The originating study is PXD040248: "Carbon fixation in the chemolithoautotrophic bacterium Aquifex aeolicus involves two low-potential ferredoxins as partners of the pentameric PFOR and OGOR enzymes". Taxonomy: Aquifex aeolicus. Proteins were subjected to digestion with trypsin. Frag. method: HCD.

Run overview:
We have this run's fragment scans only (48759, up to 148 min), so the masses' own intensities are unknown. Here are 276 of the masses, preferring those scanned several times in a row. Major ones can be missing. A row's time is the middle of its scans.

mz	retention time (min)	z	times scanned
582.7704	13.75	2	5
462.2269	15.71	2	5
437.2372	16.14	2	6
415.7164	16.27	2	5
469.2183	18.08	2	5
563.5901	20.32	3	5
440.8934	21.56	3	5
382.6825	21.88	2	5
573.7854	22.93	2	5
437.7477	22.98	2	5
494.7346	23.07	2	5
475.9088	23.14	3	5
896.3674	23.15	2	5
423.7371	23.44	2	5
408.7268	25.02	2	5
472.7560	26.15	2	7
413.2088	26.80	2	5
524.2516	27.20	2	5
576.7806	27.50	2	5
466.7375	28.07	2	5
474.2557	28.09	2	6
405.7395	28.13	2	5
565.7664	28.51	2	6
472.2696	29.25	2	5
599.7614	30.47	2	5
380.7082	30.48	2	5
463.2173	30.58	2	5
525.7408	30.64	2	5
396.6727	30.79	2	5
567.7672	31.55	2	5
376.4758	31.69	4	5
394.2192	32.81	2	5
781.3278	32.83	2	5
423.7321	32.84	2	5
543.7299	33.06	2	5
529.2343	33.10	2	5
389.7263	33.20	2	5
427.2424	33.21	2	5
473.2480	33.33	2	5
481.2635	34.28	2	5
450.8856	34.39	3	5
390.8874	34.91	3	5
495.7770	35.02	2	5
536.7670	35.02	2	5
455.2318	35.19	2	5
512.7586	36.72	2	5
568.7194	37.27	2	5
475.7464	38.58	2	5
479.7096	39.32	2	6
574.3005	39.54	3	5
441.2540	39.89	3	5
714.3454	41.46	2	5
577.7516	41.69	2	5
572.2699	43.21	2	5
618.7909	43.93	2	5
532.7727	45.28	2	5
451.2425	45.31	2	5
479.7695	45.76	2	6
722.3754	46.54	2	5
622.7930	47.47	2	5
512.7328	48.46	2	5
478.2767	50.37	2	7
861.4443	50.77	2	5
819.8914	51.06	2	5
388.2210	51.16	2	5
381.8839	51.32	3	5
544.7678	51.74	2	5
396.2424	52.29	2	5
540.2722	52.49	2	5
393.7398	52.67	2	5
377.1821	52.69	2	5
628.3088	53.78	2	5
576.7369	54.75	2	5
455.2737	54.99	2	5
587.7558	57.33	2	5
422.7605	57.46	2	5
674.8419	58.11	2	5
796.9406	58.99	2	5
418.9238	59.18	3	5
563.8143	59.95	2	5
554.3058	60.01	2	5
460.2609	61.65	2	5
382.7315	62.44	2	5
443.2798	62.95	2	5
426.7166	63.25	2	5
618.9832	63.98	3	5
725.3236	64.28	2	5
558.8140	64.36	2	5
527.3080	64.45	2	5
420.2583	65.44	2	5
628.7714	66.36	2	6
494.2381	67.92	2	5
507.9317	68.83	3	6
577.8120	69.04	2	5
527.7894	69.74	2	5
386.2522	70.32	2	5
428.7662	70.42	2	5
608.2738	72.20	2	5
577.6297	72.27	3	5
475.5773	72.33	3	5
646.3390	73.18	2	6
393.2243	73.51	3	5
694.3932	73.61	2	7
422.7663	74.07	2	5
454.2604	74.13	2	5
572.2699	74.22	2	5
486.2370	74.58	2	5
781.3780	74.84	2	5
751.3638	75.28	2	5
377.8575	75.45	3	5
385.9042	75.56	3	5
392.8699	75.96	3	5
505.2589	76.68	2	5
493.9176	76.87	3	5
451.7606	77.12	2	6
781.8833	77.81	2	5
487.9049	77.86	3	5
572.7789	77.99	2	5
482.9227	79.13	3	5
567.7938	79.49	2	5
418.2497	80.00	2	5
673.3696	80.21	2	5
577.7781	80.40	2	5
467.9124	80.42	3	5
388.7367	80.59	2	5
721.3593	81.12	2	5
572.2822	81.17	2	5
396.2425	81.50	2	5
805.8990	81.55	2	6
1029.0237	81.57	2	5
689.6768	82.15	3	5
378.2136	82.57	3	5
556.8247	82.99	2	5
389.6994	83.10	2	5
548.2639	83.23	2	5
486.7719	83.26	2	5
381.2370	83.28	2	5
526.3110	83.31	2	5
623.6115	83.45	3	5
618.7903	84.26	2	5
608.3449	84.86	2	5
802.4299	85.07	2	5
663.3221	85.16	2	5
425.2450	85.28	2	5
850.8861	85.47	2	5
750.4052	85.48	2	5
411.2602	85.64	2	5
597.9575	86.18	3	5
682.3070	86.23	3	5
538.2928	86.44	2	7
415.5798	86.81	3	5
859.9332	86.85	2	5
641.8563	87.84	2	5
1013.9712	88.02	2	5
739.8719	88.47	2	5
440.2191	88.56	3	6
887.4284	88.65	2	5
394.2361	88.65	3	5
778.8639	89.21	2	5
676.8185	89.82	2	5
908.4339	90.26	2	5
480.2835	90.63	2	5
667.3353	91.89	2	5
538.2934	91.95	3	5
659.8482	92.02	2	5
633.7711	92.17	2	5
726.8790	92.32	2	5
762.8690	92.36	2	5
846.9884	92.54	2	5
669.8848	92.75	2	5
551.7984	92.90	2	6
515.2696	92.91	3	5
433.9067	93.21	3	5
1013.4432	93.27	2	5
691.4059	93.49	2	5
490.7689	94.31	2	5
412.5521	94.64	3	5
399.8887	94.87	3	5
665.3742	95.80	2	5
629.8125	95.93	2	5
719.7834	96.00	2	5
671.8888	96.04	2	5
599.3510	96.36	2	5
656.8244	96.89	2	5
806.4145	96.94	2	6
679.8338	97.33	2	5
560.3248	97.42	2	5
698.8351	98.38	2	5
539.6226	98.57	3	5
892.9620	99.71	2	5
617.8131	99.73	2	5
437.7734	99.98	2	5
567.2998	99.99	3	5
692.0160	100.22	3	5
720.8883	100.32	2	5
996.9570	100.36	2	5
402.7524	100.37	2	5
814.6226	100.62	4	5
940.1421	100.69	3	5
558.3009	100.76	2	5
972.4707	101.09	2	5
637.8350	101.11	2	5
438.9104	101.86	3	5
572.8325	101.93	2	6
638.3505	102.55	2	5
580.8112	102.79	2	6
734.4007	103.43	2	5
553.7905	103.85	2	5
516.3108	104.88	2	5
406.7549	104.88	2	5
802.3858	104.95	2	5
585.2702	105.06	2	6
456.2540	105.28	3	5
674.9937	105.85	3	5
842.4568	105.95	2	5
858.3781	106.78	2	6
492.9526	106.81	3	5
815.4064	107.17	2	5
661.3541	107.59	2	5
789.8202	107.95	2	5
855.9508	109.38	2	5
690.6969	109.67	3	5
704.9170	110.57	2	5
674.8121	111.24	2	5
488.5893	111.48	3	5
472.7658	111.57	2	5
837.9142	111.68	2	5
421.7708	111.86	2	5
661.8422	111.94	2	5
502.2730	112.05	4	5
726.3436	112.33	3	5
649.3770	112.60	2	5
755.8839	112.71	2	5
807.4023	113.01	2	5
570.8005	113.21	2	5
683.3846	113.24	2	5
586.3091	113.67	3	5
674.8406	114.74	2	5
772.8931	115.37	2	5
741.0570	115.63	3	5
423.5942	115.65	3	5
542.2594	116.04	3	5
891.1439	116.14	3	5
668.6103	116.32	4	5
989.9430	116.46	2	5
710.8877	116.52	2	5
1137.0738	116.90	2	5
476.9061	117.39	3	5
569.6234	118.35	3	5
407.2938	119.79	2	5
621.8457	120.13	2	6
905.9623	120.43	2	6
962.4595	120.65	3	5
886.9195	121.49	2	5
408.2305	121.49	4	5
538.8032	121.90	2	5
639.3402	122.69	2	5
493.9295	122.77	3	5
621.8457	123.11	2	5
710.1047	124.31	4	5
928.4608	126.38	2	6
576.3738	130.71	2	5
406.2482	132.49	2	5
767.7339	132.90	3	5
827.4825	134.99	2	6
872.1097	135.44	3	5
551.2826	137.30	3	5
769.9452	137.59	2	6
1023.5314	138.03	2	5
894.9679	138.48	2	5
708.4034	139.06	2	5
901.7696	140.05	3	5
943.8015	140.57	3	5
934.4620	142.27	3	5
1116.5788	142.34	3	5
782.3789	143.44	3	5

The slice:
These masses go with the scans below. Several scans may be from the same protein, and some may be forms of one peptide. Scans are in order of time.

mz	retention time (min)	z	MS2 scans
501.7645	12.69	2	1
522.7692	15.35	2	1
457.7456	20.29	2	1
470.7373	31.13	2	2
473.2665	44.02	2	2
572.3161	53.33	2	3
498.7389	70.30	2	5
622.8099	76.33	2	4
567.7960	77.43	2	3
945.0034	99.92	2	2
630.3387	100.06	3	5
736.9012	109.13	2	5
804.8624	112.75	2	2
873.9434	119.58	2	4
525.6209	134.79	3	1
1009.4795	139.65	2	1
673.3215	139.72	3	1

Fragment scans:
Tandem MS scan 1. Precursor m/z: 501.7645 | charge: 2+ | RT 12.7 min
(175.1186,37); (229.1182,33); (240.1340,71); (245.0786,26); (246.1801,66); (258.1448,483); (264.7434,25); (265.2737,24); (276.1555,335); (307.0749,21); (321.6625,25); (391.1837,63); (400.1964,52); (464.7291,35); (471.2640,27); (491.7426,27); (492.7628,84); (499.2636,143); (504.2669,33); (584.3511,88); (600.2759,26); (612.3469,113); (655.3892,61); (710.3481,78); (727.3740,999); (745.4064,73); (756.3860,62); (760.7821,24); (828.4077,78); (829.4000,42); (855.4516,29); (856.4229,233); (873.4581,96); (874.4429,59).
Annotated peaks: 276.1555 y2; 391.1837 y3; 504.2669 y4; 400.1964 b3; 499.2636 b4; 612.3469 b5; 727.3740 b6; 856.4229 b7; 258.1448 y2-H2O; 828.4077 y7-H2O; 829.4000 y7-NH3; 710.3481 b6-NH3; 584.3511 a5; 492.7628 prec-H2O²⁺; 229.1182 internal-EV; 245.0786 internal-DE
Call: RNEVIDEK [99%]

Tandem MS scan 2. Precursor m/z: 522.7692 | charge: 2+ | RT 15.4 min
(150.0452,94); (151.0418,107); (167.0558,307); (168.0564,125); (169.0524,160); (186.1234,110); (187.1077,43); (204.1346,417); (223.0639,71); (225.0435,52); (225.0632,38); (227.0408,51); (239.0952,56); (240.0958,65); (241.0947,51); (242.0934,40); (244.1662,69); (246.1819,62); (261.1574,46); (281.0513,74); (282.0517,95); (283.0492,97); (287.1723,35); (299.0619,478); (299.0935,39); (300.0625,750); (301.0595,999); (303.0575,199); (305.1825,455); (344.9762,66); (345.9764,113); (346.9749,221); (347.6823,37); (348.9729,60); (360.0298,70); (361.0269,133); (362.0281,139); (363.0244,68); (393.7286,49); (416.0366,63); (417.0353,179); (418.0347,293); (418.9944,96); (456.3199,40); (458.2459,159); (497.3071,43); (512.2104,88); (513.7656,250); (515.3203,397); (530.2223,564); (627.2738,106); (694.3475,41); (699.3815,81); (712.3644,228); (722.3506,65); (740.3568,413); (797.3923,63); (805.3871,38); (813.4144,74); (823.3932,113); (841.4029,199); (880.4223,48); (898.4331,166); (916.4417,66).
Annotated peaks: 204.1346 y2; 305.1825 y3; 515.3203 y5; 393.7286 y7²⁺; 458.2459 y8²⁺; 530.2223 b4; 627.2738 b5; 740.3568 b6; 841.4029 b7; 898.4331 b8; 186.1234 y2-H2O; 187.1077 y2-NH3; 287.1723 y3-H2O; 497.3071 y5-H2O; 512.2104 b4-H2O; 722.3506 b6-H2O; 823.3932 b7-H2O; 880.4223 b8-H2O; 712.3644 a6; 813.4144 a7; 513.7656 prec-H2O²⁺
Call: EERDPITGK [99%]

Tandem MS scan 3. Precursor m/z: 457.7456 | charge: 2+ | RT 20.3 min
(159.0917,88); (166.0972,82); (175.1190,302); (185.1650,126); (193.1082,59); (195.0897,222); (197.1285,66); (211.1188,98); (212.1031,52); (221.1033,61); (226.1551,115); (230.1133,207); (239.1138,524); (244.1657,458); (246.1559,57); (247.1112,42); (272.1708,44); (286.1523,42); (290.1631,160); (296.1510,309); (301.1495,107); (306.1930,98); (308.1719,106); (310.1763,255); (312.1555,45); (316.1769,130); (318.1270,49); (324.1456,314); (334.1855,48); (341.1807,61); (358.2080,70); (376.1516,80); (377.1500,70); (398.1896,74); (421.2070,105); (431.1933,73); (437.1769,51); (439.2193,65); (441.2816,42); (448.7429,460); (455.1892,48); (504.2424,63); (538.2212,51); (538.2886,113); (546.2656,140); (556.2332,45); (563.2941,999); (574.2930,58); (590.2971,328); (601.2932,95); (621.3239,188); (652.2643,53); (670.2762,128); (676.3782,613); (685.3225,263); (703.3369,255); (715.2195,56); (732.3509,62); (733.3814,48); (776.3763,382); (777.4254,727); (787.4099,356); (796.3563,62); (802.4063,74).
Annotated peaks: 175.1190 y1; 246.1559 y2; 563.2941 y5; 676.3782 y6; 777.4254 y7; 239.1138 b2; 286.1523 y3-NH3; 546.2656 y5-NH3; 221.1033 b2-H2O; 334.1855 b3-H2O; 211.1188 a2; 448.7429 prec-H2O²⁺
Call: HTIPYGAR [99%]
Probable co-eluting peptide: HWMTNPK [z=2] - 244.1657 y2; 324.1456 b2; 358.2080 y3; 455.1892 b3; 556.2332 b4; 590.2971 y5; 670.2762 b5; 776.3763 y6

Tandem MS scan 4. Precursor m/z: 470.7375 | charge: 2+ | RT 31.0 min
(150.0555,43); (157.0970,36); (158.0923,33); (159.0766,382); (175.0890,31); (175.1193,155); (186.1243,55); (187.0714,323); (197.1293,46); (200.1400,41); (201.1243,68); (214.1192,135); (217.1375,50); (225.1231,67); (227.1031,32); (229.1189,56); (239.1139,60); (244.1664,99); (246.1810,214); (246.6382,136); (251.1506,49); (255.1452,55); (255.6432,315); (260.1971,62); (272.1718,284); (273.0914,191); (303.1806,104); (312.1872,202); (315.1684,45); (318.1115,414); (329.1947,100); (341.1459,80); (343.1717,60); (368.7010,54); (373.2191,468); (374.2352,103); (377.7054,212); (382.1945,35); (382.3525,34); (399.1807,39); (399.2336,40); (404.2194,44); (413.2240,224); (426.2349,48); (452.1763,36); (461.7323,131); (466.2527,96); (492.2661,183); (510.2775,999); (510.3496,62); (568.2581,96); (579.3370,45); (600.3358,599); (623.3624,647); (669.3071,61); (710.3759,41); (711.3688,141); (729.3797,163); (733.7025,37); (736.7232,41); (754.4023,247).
Annotated peaks: 175.1193 y1; 272.1718 y2; 373.2191 y3; 510.2775 y4; 255.6432 y4²⁺; 623.3624 y5; 312.1872 y5²⁺; 754.4023 y6; 377.7054 y6²⁺; 413.2240 y7²⁺; 187.0714 b2; 318.1115 b3; 568.2581 b5; 669.3071 b6; 158.0923 y1-NH3; 255.1452 y2-NH3; 492.2661 y4-H2O; 246.6382 y4-H2O²⁺; 303.1806 y5-H2O²⁺; 368.7010 y6-H2O²⁺; 404.2194 y7-H2O²⁺; 159.0766 a2; 461.7323 prec-H2O²⁺; 239.1139 internal-HT; 251.1506 internal-LH
Call: DAMLHTPR [99%]

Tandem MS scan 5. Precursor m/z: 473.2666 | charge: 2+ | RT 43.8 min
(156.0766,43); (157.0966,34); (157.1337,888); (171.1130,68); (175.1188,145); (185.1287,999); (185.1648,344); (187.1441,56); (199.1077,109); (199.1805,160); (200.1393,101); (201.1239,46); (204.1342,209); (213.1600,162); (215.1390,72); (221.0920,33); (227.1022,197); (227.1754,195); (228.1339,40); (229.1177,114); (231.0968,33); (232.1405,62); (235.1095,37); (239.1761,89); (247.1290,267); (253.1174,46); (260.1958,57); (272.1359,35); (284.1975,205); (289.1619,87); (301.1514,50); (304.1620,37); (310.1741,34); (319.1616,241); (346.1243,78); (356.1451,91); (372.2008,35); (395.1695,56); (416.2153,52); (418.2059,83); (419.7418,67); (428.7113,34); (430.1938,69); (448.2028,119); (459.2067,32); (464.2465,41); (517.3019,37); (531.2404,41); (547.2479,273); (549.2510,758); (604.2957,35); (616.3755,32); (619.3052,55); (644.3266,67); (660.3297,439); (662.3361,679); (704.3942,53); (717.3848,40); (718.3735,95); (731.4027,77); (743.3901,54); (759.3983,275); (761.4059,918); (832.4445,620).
Annotated peaks: 204.1342 y2; 319.1616 y3; 448.2028 y4; 549.2510 y5; 662.3361 y6; 761.4059 y7; 832.4445 y8; 185.1287 b2; 284.1975 b3; 301.1514 y3-H2O; 430.1938 y4-H2O; 531.2404 y5-H2O; 644.3266 y6-H2O; 743.3901 y7-H2O; 372.2008 y7-H2O²⁺; 157.1337 a2; 171.1130 internal-AV; 185.1648 internal-VI-CO; 187.1441 internal-IT-CO; 213.1600 internal-VI; 215.1390 internal-IT; 231.0968 internal-TE; 346.1243 internal-TED; 459.2067 internal-ITED
Call: IAVITEDGK [99%]

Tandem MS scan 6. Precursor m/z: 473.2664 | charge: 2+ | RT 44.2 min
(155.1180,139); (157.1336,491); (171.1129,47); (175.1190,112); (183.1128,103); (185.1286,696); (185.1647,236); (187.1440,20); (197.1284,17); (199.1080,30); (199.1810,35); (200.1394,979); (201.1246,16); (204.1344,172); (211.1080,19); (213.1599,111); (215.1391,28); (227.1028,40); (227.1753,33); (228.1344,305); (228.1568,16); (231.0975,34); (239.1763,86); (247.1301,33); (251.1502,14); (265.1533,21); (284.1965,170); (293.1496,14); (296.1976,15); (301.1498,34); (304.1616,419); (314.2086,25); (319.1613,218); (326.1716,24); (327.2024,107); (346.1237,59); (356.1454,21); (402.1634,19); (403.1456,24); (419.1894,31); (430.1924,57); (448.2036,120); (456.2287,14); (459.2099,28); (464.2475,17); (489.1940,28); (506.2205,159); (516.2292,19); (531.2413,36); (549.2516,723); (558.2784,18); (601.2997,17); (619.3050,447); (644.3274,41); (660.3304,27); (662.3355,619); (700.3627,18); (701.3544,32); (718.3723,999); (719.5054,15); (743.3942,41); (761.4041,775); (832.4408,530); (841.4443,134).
Same precursor as scan 5 and at about the same time. The peaks in common include scan 5's b3, y2, y3, y4, y5, y6, y7 and y8.
Annotated peaks: 204.1344 y2; 319.1613 y3; 448.2036 y4; 549.2516 y5; 662.3355 y6; 761.4041 y7; 832.4408 y8; 185.1286 b2; 284.1965 b3; 301.1498 y3-H2O; 430.1924 y4-H2O; 531.2413 y5-H2O; 644.3274 y6-H2O; 743.3942 y7-H2O; 157.1336 a2; 171.1129 internal-AV; 185.1647 internal-VI-CO; 187.1440 internal-IT-CO; 197.1284 internal-IT-H2O; 213.1599 internal-VI; 215.1391 internal-IT; 231.0975 internal-TE; 296.1976 internal-VIT-H2O; 314.2086 internal-VIT; 346.1237 internal-TED; 403.1456 internal-TEDG; 459.2099 internal-ITED
Call: IAVITEDGK [99%]
Probable co-eluting peptide: NIVLSDER [z=2] - 175.1190 y1; 228.1344 b2; 304.1616 y2; 327.2024 b3; 419.1894 y3; 506.2205 y4; 619.3050 y5; 718.3723 y6

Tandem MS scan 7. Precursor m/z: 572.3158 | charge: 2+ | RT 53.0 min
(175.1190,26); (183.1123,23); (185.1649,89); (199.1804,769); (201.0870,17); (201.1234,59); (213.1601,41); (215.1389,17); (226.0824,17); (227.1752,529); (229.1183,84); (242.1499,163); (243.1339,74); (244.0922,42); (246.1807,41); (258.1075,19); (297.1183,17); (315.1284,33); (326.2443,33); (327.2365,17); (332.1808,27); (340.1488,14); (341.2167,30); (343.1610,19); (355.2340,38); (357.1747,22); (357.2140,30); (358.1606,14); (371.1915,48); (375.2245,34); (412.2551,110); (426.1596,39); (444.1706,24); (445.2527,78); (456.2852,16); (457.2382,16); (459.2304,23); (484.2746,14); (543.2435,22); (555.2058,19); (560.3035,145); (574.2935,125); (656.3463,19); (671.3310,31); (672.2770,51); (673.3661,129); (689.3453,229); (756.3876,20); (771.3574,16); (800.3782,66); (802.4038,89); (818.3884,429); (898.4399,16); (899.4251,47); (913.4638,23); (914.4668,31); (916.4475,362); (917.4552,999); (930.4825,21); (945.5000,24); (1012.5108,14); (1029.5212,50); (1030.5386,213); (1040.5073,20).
Annotated peaks: 246.1807 y2; 375.2245 y3; 560.3035 y5; 689.3453 y6; 818.3884 y7; 917.4552 y8; 459.2304 y8²⁺; 1030.5386 y9; 227.1752 b2; 326.2443 b3; 357.2140 y3-H2O; 671.3310 y6-H2O; 800.3782 y7-H2O; 199.1804 a2; 185.1649 internal-LV-CO; 201.1234 internal-VE-CO; 213.1601 internal-LV; 229.1183 internal-VE; 258.1075 internal-QE; 297.1183 internal-EGQ-H2O; 315.1284 internal-EGQ; 340.1488 internal-VEE-H2O; 357.1747 internal-QEV; 358.1606 internal-VEE; 444.1706 internal-EEGQ
Call: ILVEEGQEVK [99%]
Probable co-eluting peptide: IINEVEGVNR [z=2] - 175.1190 y1; 341.2167 b3; 445.2527 y4; 574.2935 y5; 673.3661 y6; 802.4038 y7; 916.4475 y8

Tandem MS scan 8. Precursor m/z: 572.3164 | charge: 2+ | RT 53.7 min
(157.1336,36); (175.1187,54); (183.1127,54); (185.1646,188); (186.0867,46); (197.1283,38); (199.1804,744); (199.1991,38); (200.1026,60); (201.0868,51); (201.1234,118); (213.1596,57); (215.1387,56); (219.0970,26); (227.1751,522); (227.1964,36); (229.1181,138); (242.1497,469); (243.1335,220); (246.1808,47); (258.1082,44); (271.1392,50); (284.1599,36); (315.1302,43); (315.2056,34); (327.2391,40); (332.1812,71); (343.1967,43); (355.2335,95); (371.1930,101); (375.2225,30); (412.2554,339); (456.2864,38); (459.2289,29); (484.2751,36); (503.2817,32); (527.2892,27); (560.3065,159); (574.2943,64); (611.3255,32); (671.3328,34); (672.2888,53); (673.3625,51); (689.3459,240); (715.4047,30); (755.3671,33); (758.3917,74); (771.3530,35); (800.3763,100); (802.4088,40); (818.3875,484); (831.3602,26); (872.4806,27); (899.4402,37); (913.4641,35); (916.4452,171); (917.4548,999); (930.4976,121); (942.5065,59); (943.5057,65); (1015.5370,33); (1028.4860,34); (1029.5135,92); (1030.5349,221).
Same precursor as scan 7. Recurring here: that scan's y2, y3, y5, y6, y7, y8, y8²⁺ and y9.
Annotated peaks: 246.1808 y2; 375.2225 y3; 503.2817 y4; 560.3065 y5; 689.3459 y6; 818.3875 y7; 917.4548 y8; 459.2289 y8²⁺; 1030.5349 y9; 227.1751 b2; 671.3328 y6-H2O; 800.3763 y7-H2O; 899.4402 y8-H2O; 199.1804 a2; 185.1646 internal-LV-CO; 186.0867 internal-GQ; 201.1234 internal-VE-CO; 213.1596 internal-LV; 229.1181 internal-VE; 258.1082 internal-QE; 315.1302 internal-EGQ
Call: ILVEEGQEVK [99%]

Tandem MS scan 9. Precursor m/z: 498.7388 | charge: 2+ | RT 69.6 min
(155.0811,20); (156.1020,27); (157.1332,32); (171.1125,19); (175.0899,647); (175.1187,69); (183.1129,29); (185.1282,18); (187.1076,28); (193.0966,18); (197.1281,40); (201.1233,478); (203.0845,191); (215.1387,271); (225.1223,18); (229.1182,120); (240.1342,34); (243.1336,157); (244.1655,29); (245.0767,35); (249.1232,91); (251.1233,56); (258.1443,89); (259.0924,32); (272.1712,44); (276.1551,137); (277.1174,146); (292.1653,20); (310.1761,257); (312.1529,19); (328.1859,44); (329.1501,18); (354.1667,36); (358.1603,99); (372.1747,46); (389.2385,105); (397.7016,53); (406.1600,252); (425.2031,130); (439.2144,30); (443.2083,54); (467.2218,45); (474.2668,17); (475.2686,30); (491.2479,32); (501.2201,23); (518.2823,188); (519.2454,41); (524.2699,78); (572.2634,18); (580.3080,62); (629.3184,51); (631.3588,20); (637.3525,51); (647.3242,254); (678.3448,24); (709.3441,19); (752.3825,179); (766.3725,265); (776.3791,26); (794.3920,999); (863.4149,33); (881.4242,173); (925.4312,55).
Annotated peaks: 276.1551 y2; 389.2385 y3; 518.2823 y4; 647.3242 y5; 794.3920 y6; 397.7016 y6²⁺; 925.4312 y7; 203.0845 b2; 258.1443 y2-H2O; 629.3184 y5-H2O; 776.3791 y6-H2O; 175.0899 a2; 249.1232 internal-FE-CO; 259.0924 internal-EE; 277.1174 internal-FE; 354.1667 internal-EEI-H2O; 372.1747 internal-EEI; 406.1600 internal-FEE; 501.2201 internal-EEIE; 519.2454 internal-FEEI
Call: AMFEEIEK [99%]
Probable co-eluting peptide: IEDIVDYK [z=2] - 243.1336 b2; 310.1761 y2; 358.1603 b3; 425.2031 y3; 524.2699 y4; 637.3525 y5; 752.3825 y6; 881.4242 y7

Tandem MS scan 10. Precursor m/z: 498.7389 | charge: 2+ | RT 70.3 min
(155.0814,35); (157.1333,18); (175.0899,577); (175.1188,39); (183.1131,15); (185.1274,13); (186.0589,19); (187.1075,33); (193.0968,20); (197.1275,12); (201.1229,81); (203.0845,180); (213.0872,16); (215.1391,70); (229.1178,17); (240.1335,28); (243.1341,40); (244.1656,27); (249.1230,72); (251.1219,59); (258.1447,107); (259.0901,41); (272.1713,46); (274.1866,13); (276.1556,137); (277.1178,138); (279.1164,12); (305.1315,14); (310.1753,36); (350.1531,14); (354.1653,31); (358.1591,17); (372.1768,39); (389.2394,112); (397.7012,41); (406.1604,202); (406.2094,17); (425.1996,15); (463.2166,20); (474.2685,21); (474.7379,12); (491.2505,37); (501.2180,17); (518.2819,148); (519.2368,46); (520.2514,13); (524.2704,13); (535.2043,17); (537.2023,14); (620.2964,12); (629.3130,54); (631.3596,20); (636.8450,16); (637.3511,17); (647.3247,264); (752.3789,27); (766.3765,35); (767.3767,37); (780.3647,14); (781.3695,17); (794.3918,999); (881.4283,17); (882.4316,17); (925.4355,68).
Same precursor as scan 9. The peaks in common include scan 9's b2, y2, y3, y4, y5, y6, y6²⁺ and y7.
Annotated peaks: 276.1556 y2; 389.2394 y3; 518.2819 y4; 647.3247 y5; 794.3918 y6; 397.7012 y6²⁺; 925.4355 y7; 463.2166 y7²⁺; 203.0845 b2; 350.1531 b3; 258.1447 y2-H2O; 629.3130 y5-H2O; 175.0899 a2; 215.1391 internal-EI-CO; 243.1341 internal-EI; 249.1230 internal-FE-CO; 251.1219 internal-MF-CO; 259.0901 internal-EE; 277.1178 internal-FE; 279.1164 internal-MF; 354.1653 internal-EEI-H2O; 372.1768 internal-EEI; 406.1604 internal-FEE; 501.2180 internal-EEIE; 537.2023 internal-MFEE
Call: AMFEEIEK [99%]

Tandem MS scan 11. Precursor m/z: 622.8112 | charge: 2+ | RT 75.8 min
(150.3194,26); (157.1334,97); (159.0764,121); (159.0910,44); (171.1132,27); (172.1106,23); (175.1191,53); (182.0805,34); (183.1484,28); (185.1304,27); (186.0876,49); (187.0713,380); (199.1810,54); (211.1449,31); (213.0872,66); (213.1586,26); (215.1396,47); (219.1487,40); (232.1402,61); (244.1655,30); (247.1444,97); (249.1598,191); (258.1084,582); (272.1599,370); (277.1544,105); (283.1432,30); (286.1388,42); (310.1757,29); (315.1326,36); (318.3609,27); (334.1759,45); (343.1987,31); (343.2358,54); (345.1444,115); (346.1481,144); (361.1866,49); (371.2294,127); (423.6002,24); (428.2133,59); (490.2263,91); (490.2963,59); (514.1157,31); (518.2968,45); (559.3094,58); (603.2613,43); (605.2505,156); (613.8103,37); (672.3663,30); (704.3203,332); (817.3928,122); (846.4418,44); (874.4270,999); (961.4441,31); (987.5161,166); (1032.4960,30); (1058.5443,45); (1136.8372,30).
Annotated peaks: 175.1191 y1; 232.1402 y2; 361.1866 y3; 490.2263 y4; 605.2505 y5; 704.3203 y6; 874.4270 y8; 987.5161 y9; 1058.5443 y10; 187.0713 b2; 258.1084 b3; 428.2133 b5; 159.0764 a2; 613.8103 prec-H2O²⁺; 157.1334 internal-AI-CO; 171.1132 internal-IG; 185.1304 internal-AI; 213.1586 internal-IV
Call: DAAIGIVDEEGR [99%]

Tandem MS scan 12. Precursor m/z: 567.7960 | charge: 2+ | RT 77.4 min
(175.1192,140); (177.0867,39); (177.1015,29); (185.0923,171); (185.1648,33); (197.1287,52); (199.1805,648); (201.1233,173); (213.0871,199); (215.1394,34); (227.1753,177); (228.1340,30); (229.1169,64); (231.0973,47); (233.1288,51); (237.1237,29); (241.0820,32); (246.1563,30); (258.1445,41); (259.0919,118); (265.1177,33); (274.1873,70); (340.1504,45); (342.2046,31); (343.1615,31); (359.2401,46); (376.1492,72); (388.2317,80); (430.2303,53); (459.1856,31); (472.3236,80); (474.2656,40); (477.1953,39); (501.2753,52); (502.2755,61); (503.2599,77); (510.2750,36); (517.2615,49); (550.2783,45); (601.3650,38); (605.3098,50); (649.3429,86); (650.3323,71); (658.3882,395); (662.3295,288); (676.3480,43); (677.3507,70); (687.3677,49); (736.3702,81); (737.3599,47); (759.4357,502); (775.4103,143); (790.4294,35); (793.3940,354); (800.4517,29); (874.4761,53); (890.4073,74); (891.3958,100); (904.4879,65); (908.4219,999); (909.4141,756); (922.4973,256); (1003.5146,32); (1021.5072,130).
Annotated peaks: 175.1192 y1; 246.1563 y2; 359.2401 y3; 472.3236 y4; 601.3650 y5; 658.3882 y6; 759.4357 y7; 922.4973 y8; 510.2750 y9²⁺; 213.0871 b2; 376.1492 b3; 477.1953 b4; 904.4879 y8-H2O; 501.2753 y9-H2O²⁺; 459.1856 b4-H2O; 185.0923 a2
Call: DPYTGEIIAR [99%]

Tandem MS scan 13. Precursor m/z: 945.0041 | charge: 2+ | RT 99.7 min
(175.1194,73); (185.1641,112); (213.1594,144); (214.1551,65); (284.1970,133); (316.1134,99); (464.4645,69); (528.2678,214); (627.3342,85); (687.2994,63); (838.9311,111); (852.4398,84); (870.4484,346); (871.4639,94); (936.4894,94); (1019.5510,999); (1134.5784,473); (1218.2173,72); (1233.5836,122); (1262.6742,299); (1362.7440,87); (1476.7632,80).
Annotated peaks: 175.1194 y1; 1019.5510 y9; 1134.5784 y10; 1262.6742 y11; 1476.7632 y13; 838.9311 y15²⁺; 213.1594 b2; 284.1970 b3; 528.2678 b5; 627.3342 b6; 870.4484 b8; 852.4398 b8-H2O; 185.1641 a2; 936.4894 prec-NH3²⁺; 316.1134 internal-AED
Call: VLAEDVKDPYTGEIIAR [99%]

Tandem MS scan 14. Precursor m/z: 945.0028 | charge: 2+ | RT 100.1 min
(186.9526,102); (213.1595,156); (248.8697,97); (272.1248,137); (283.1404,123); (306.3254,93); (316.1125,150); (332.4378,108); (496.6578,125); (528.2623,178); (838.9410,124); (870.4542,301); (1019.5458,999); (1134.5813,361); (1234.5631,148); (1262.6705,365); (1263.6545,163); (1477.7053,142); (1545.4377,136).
Same precursor as scan 13 and at about the same time. Recurring here: that scan's b2, b5, b8, y9, y10, y11 and y15²⁺.
Annotated peaks: 1019.5458 y9; 1134.5813 y10; 1262.6705 y11; 838.9410 y15²⁺; 213.1595 b2; 528.2623 b5; 870.4542 b8; 316.1125 internal-AED
Call: VLAEDVKDPYTGEIIAR [90%]

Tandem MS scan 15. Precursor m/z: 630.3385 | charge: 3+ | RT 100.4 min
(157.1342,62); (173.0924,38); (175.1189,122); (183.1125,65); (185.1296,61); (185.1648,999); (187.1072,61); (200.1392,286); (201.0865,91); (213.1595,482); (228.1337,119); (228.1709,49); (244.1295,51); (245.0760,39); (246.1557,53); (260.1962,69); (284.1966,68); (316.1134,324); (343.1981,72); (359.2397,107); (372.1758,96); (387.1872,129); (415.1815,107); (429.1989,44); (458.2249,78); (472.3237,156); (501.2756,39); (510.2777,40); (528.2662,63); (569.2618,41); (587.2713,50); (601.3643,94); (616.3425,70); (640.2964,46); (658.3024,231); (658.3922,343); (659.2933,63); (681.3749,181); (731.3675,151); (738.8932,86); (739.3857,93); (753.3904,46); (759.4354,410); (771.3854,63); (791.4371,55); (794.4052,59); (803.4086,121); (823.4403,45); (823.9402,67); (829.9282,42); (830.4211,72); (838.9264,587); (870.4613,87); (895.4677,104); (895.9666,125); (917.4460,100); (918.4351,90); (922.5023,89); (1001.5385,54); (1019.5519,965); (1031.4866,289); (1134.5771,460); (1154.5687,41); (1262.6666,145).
The same neutral mass as scan 13, in a different charge state. The peaks in common include that scan's b3, b5, b8, y1, y9, y10, y11 and y15²⁺.
Annotated peaks: 175.1189 y1; 246.1557 y2; 359.2397 y3; 472.3237 y4; 601.3643 y5; 658.3922 y6; 759.4354 y7; 922.5023 y8; 1019.5519 y9; 510.2777 y9²⁺; 1134.5771 y10; 1262.6666 y11; 681.3749 y12²⁺; 738.8932 y13²⁺; 803.4086 y14²⁺; 838.9264 y15²⁺; 895.4677 y16²⁺; 213.1595 b2; 284.1966 b3; 528.2662 b5; 870.4613 b8; 1001.5385 y9-H2O; 501.2756 y9-H2O²⁺; 794.4052 y14-H2O²⁺; 829.9282 y15-H2O²⁺; 830.4211 y15-NH3²⁺; 185.1648 a2; 157.1342 internal-LA-CO; 173.0924 internal-AE-CO; 185.1296 internal-LA; 201.0865 internal-AE; 228.1709 internal-VK; 244.1295 internal-KD; 245.0760 internal-ED; 316.1134 internal-AED; 343.1981 internal-DVK; 415.1815 internal-AEDV; 429.1989 internal-LAED; 458.2249 internal-DVKD; 895.9666 y16²⁺+i
Call: VLAEDVKDPYTGEIIAR [99%]

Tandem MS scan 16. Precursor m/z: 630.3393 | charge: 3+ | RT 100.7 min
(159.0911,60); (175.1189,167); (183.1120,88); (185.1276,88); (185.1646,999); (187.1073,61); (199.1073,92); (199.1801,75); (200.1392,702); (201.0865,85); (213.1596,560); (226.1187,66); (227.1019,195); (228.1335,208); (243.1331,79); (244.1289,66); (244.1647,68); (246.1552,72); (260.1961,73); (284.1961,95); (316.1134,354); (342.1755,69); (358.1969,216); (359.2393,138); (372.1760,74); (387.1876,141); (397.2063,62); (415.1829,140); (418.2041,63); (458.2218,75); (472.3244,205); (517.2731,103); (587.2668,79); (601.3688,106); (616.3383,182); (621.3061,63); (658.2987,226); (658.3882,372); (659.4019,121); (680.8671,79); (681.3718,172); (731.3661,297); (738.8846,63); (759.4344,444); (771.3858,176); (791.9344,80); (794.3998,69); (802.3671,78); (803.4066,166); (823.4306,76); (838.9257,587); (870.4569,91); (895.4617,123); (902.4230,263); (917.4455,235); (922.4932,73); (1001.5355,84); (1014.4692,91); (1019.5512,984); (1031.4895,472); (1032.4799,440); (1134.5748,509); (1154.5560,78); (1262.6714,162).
The same precursor as scan 15 and at about the same time. The peaks in common include scan 15's y9, y10, y11, y12²⁺, y13²⁺, y14²⁺, y15²⁺ and y16²⁺.
Annotated peaks: 175.1189 y1; 246.1552 y2; 359.2393 y3; 472.3244 y4; 601.3688 y5; 658.3882 y6; 759.4344 y7; 922.4932 y8; 1019.5512 y9; 1134.5748 y10; 1262.6714 y11; 681.3718 y12²⁺; 738.8846 y13²⁺; 803.4066 y14²⁺; 838.9257 y15²⁺; 895.4617 y16²⁺; 213.1596 b2; 284.1961 b3; 870.4569 b8; 1001.5355 y9-H2O; 794.3998 y14-H2O²⁺; 185.1646 a2; 185.1276 internal-LA; 201.0865 internal-AE; 243.1331 internal-EI; 244.1289 internal-KD; 316.1134 internal-AED; 415.1829 internal-AEDV; 458.2218 internal-DVKD
Call: VLAEDVKDPYTGEIIAR [99%]

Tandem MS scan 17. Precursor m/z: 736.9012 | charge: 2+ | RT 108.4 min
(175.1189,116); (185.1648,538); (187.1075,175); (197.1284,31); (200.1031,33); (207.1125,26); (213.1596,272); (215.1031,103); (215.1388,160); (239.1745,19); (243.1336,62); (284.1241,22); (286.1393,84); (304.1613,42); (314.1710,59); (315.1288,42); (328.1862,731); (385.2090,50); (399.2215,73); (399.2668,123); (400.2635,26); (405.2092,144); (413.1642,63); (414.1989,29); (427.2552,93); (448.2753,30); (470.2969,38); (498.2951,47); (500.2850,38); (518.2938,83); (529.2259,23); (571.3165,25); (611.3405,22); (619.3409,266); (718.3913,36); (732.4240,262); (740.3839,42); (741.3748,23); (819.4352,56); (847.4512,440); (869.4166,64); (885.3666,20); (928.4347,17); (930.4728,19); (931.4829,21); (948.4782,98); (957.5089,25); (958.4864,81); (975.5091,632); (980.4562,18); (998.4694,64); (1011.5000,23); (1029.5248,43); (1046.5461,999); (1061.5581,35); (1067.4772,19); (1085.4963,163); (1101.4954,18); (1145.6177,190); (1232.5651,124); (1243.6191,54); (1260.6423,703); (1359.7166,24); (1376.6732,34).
Annotated peaks: 175.1189 y1; 304.1613 y2; 405.2092 y3; 518.2938 y4; 619.3409 y5; 732.4240 y6; 847.4512 y7; 975.5091 y8; 1046.5461 y9; 1145.6177 y10; 1260.6423 y11; 1359.7166 y12; 213.1596 b2; 328.1862 b3; 427.2552 b4; 498.2951 b5; 741.3748 b7; 500.2850 y4-H2O; 958.4864 y8-NH3; 1029.5248 y9-NH3; 1243.6191 y11-NH3; 185.1648 a2; 470.2969 a5; 187.1075 internal-VD-CO; 197.1284 internal-IT-H2O; 200.1031 internal-AQ; 215.1031 internal-VD; 215.1388 internal-IT; 286.1393 internal-DVA; 314.1710 internal-VDV; 315.1288 internal-AQD; 385.2090 internal-VDVA; 414.1989 internal-DVAQ
Call: LVDVAQDITITER [99%]

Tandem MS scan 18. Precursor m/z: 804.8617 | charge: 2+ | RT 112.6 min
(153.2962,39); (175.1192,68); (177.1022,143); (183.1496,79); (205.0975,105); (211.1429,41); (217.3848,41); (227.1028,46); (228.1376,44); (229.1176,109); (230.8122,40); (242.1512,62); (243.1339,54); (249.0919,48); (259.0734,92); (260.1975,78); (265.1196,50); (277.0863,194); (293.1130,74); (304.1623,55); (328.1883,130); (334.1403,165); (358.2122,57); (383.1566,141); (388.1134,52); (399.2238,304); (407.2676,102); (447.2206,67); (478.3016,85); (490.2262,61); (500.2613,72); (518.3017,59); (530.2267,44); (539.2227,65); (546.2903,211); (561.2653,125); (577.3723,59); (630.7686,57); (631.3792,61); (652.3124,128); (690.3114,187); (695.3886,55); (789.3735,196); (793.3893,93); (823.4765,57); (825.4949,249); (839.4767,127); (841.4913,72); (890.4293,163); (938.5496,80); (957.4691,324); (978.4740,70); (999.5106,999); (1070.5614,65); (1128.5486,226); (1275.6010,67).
Annotated peaks: 175.1192 y1; 304.1623 y2; 490.2262 y4; 561.2653 y5; 690.3114 y6; 789.3735 y7; 999.5106 y9; 500.2613 y9²⁺; 1128.5486 y10; 1275.6010 y11; 205.0975 b2; 334.1403 b3; 177.1022 a2
Call: GFEM(+15.99)EPIVEAGEER [99%]

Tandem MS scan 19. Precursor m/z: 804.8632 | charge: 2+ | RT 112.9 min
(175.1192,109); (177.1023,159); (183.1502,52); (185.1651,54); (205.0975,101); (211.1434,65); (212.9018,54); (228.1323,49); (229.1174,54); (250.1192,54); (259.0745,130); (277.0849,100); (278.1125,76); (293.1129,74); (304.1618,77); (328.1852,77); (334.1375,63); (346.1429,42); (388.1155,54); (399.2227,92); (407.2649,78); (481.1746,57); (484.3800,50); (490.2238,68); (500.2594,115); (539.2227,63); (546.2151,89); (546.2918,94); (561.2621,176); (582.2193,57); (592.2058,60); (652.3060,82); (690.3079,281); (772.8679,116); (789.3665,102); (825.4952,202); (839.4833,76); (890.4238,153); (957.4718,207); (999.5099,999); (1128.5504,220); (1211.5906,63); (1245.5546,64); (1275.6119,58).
Same precursor as scan 18 and at about the same time. Shared peaks include scan 18's y2, y4, y5, y6, y7, y9, y9²⁺ and y10.
Annotated peaks: 175.1192 y1; 304.1618 y2; 490.2238 y4; 561.2621 y5; 690.3079 y6; 789.3665 y7; 999.5099 y9; 500.2594 y9²⁺; 1128.5504 y10; 205.0975 b2; 334.1375 b3; 481.1746 b4; 1211.5906 y11-CH4SO; 546.2151 b5-CH4SO; 592.2058 b5-H2O; 177.1023 a2; 772.8679 prec-CH4SO²⁺; 183.1502 internal-PI-CO; 211.1434 internal-PI; 229.1174 internal-VE; 259.0745 internal-EM(+15.99)-H2O; 277.0849 internal-EM(+15.99)
Call: GFEM(+15.99)EPIVEAGEER [99%]

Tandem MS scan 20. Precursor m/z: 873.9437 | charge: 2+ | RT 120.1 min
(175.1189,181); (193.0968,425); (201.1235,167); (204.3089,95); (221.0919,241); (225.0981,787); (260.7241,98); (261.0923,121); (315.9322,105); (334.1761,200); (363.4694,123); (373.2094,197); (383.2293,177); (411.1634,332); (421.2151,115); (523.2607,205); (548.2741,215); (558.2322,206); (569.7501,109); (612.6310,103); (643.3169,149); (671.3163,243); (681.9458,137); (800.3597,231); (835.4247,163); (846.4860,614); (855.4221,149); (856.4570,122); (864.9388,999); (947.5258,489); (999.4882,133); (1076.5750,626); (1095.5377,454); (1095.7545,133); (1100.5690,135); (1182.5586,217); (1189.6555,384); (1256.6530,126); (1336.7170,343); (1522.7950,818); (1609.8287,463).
Annotated peaks: 175.1189 y1; 523.2607 y4; 846.4860 y7; 947.5258 y8; 1076.5750 y9; 1189.6555 y10; 1336.7170 y11; 1522.7950 y13; 1609.8287 y14; 225.0981 b2; 411.1634 b4; 558.2322 b5; 671.3163 b6; 800.3597 b7; 643.3169 a6; 864.9388 prec-H2O²⁺; 201.1235 internal-IS
Call: HSGEFIETPIISNFR [99%]

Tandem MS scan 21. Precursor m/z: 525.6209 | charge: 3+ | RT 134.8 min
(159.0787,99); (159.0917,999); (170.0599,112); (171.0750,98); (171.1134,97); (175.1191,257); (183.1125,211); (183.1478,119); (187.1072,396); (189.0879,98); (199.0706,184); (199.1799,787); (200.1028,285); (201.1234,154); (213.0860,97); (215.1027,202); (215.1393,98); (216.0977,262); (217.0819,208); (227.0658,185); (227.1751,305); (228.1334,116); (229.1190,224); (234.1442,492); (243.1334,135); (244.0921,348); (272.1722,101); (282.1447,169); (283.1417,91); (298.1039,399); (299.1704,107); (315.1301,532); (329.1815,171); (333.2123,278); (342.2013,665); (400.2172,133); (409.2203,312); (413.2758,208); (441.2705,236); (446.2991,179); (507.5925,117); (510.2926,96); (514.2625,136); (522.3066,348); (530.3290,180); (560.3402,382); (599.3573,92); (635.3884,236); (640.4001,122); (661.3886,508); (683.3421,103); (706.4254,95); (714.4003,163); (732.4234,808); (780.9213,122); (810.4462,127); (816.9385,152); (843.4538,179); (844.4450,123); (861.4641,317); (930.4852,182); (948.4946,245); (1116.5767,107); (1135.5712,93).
Annotated peaks: 234.1442 y2; 333.2123 y3; 446.2991 y4; 560.3402 y5; 661.3886 y6; 732.4234 y7; 861.4641 y8; 948.4946 y9; 227.1751 b2; 342.2013 b3; 441.2705 b4; 215.1393 y4-NH3²⁺; 843.4538 y8-H2O; 844.4450 y8-NH3; 930.4852 y9-H2O; 1116.5767 y10-H2O; 199.1799 a2; 413.2758 a4; 187.1072 internal-VS; 189.0879 internal-SE-CO; 199.0706 internal-SE-H2O; 201.1234 internal-ID-CO; 215.1027 internal-DV; 216.0977 internal-TN; 217.0819 internal-SE; 228.1334 internal-NL; 229.1190 internal-ID; 329.1815 internal-TNL; 400.2172 internal-ATNL; 514.2625 internal-IDVW; 159.0917 imm W
Call: IIDVWSEATNLVSK [99%]

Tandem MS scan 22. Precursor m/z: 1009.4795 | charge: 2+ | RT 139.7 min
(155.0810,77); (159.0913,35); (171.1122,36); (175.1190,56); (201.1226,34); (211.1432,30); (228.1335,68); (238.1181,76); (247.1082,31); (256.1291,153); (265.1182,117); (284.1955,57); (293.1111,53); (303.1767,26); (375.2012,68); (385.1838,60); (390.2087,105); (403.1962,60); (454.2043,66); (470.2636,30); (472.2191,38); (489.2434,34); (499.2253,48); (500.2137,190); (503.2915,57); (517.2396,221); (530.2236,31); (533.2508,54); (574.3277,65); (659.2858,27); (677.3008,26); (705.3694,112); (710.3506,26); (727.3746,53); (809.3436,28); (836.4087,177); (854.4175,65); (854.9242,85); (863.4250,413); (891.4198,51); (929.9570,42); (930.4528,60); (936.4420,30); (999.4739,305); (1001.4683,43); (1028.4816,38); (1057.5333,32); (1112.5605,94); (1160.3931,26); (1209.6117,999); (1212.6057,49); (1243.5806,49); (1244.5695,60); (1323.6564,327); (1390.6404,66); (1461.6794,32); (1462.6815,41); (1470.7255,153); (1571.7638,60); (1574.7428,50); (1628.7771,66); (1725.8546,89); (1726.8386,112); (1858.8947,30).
Annotated peaks: 175.1190 y1; 303.1767 y3; 390.2087 y4; 503.2915 y5; 574.3277 y6; 705.3694 y7; 836.4087 y8; 999.4739 y9; 1112.5605 y10; 1209.6117 y11; 1323.6564 y12; 1470.7255 y13; 1571.7638 y14; 1725.8546 y16; 863.4250 y16²⁺; 293.1111 b2; 809.3436 b7; 854.4175 y16-H2O²⁺; 854.9242 y16-NH3²⁺; 936.4420 y17-NH3²⁺; 530.2236 b5-H2O; 677.3008 b6-H2O; 1001.4683 b9-H2O; 265.1182 a2; 155.0810 internal-PG; 201.1226 internal-IS; 211.1432 internal-PI; 238.1181 internal-PGT-H2O; 256.1291 internal-PGT; 403.1962 internal-PGTF; 517.2396 internal-PGTFN
Call: EYPGTFNPIYMMAISGAR [99%]

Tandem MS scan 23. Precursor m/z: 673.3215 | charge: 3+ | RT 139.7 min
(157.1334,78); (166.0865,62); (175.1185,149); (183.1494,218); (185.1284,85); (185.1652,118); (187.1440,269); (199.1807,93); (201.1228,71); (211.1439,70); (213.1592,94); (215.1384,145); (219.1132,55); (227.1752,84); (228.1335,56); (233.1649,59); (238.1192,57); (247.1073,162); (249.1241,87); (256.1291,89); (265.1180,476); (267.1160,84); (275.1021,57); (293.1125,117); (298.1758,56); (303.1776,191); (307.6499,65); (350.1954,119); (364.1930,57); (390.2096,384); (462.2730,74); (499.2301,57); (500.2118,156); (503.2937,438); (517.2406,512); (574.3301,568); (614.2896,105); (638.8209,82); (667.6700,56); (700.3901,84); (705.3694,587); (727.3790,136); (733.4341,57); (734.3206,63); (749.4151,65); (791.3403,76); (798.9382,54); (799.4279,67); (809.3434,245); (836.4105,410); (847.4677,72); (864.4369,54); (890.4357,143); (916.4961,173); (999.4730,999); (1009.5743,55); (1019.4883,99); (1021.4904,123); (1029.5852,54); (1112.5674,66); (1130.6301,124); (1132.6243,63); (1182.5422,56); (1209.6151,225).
The same neutral mass as scan 22, at another charge and at about the same time. Shared peaks include that scan's y4, y5, y6, y7, y8, y9, y10 and y11.
Annotated peaks: 175.1185 y1; 303.1776 y3; 390.2096 y4; 503.2937 y5; 574.3301 y6; 705.3694 y7; 836.4105 y8; 999.4730 y9; 1112.5674 y10; 1209.6151 y11; 293.1125 b2; 809.3434 b7; 1019.4883 b9; 1182.5422 b10; 275.1021 b2-H2O; 791.3403 b7-H2O; 265.1180 a2; 157.1334 internal-AI-CO; 183.1494 internal-PI-CO; 185.1284 internal-AI; 201.1228 internal-IS; 211.1439 internal-PI; 238.1192 internal-PGT-H2O; 249.1241 internal-TF; 256.1291 internal-PGT; 517.2406 internal-PGTFN; 614.2896 internal-PGTFNP
Call: EYPGTFNPIYMMAISGAR [99%]

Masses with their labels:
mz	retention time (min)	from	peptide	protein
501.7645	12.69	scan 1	RNEVIDEK	rpoC
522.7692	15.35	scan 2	EERDPITGK	rpoC
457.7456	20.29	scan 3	HTIPYGAR	rpoC
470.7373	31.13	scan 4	DAMLHTPR	rpoC
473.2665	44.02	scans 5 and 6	IAVITEDGK	rpoC
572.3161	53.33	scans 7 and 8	ILVEEGQEVK	rpoC
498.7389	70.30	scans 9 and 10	AMFEEIEK	rpoC
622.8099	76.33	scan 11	DAAIGIVDEEGR	rpoC
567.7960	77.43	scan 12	DPYTGEIIAR	rpoC
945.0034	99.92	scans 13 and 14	VLAEDVKDPYTGEIIAR	rpoC
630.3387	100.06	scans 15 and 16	VLAEDVKDPYTGEIIAR	rpoC
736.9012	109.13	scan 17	LVDVAQDITITER	rpoC
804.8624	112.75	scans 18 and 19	GFEM(+15.99)EPIVEAGEER	rpoC
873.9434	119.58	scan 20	HSGEFIETPIISNFR	rpoC
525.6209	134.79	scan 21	IIDVWSEATNLVSK	rpoC
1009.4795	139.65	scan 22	EYPGTFNPIYMMAISGAR	rpoC
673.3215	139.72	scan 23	EYPGTFNPIYMMAISGAR	rpoC

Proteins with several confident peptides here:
- Scans 1, 2, 3, 4, 5, 6, 7, 8, 9, 10, 11, 12, 13, 14, 15, 16, 17, 18, 19, 20, 21, 22 and 23: 15 peptides of DNA-directed RNA polymerase subunit beta' (rpoC, O67763). These scans cover residues 798-819, 828-845, 864-878, 914-926, 933-946, 957-981, 1093-1104, 1109-1126, 1162-1170 and 1182-1198 of its 1574 residues.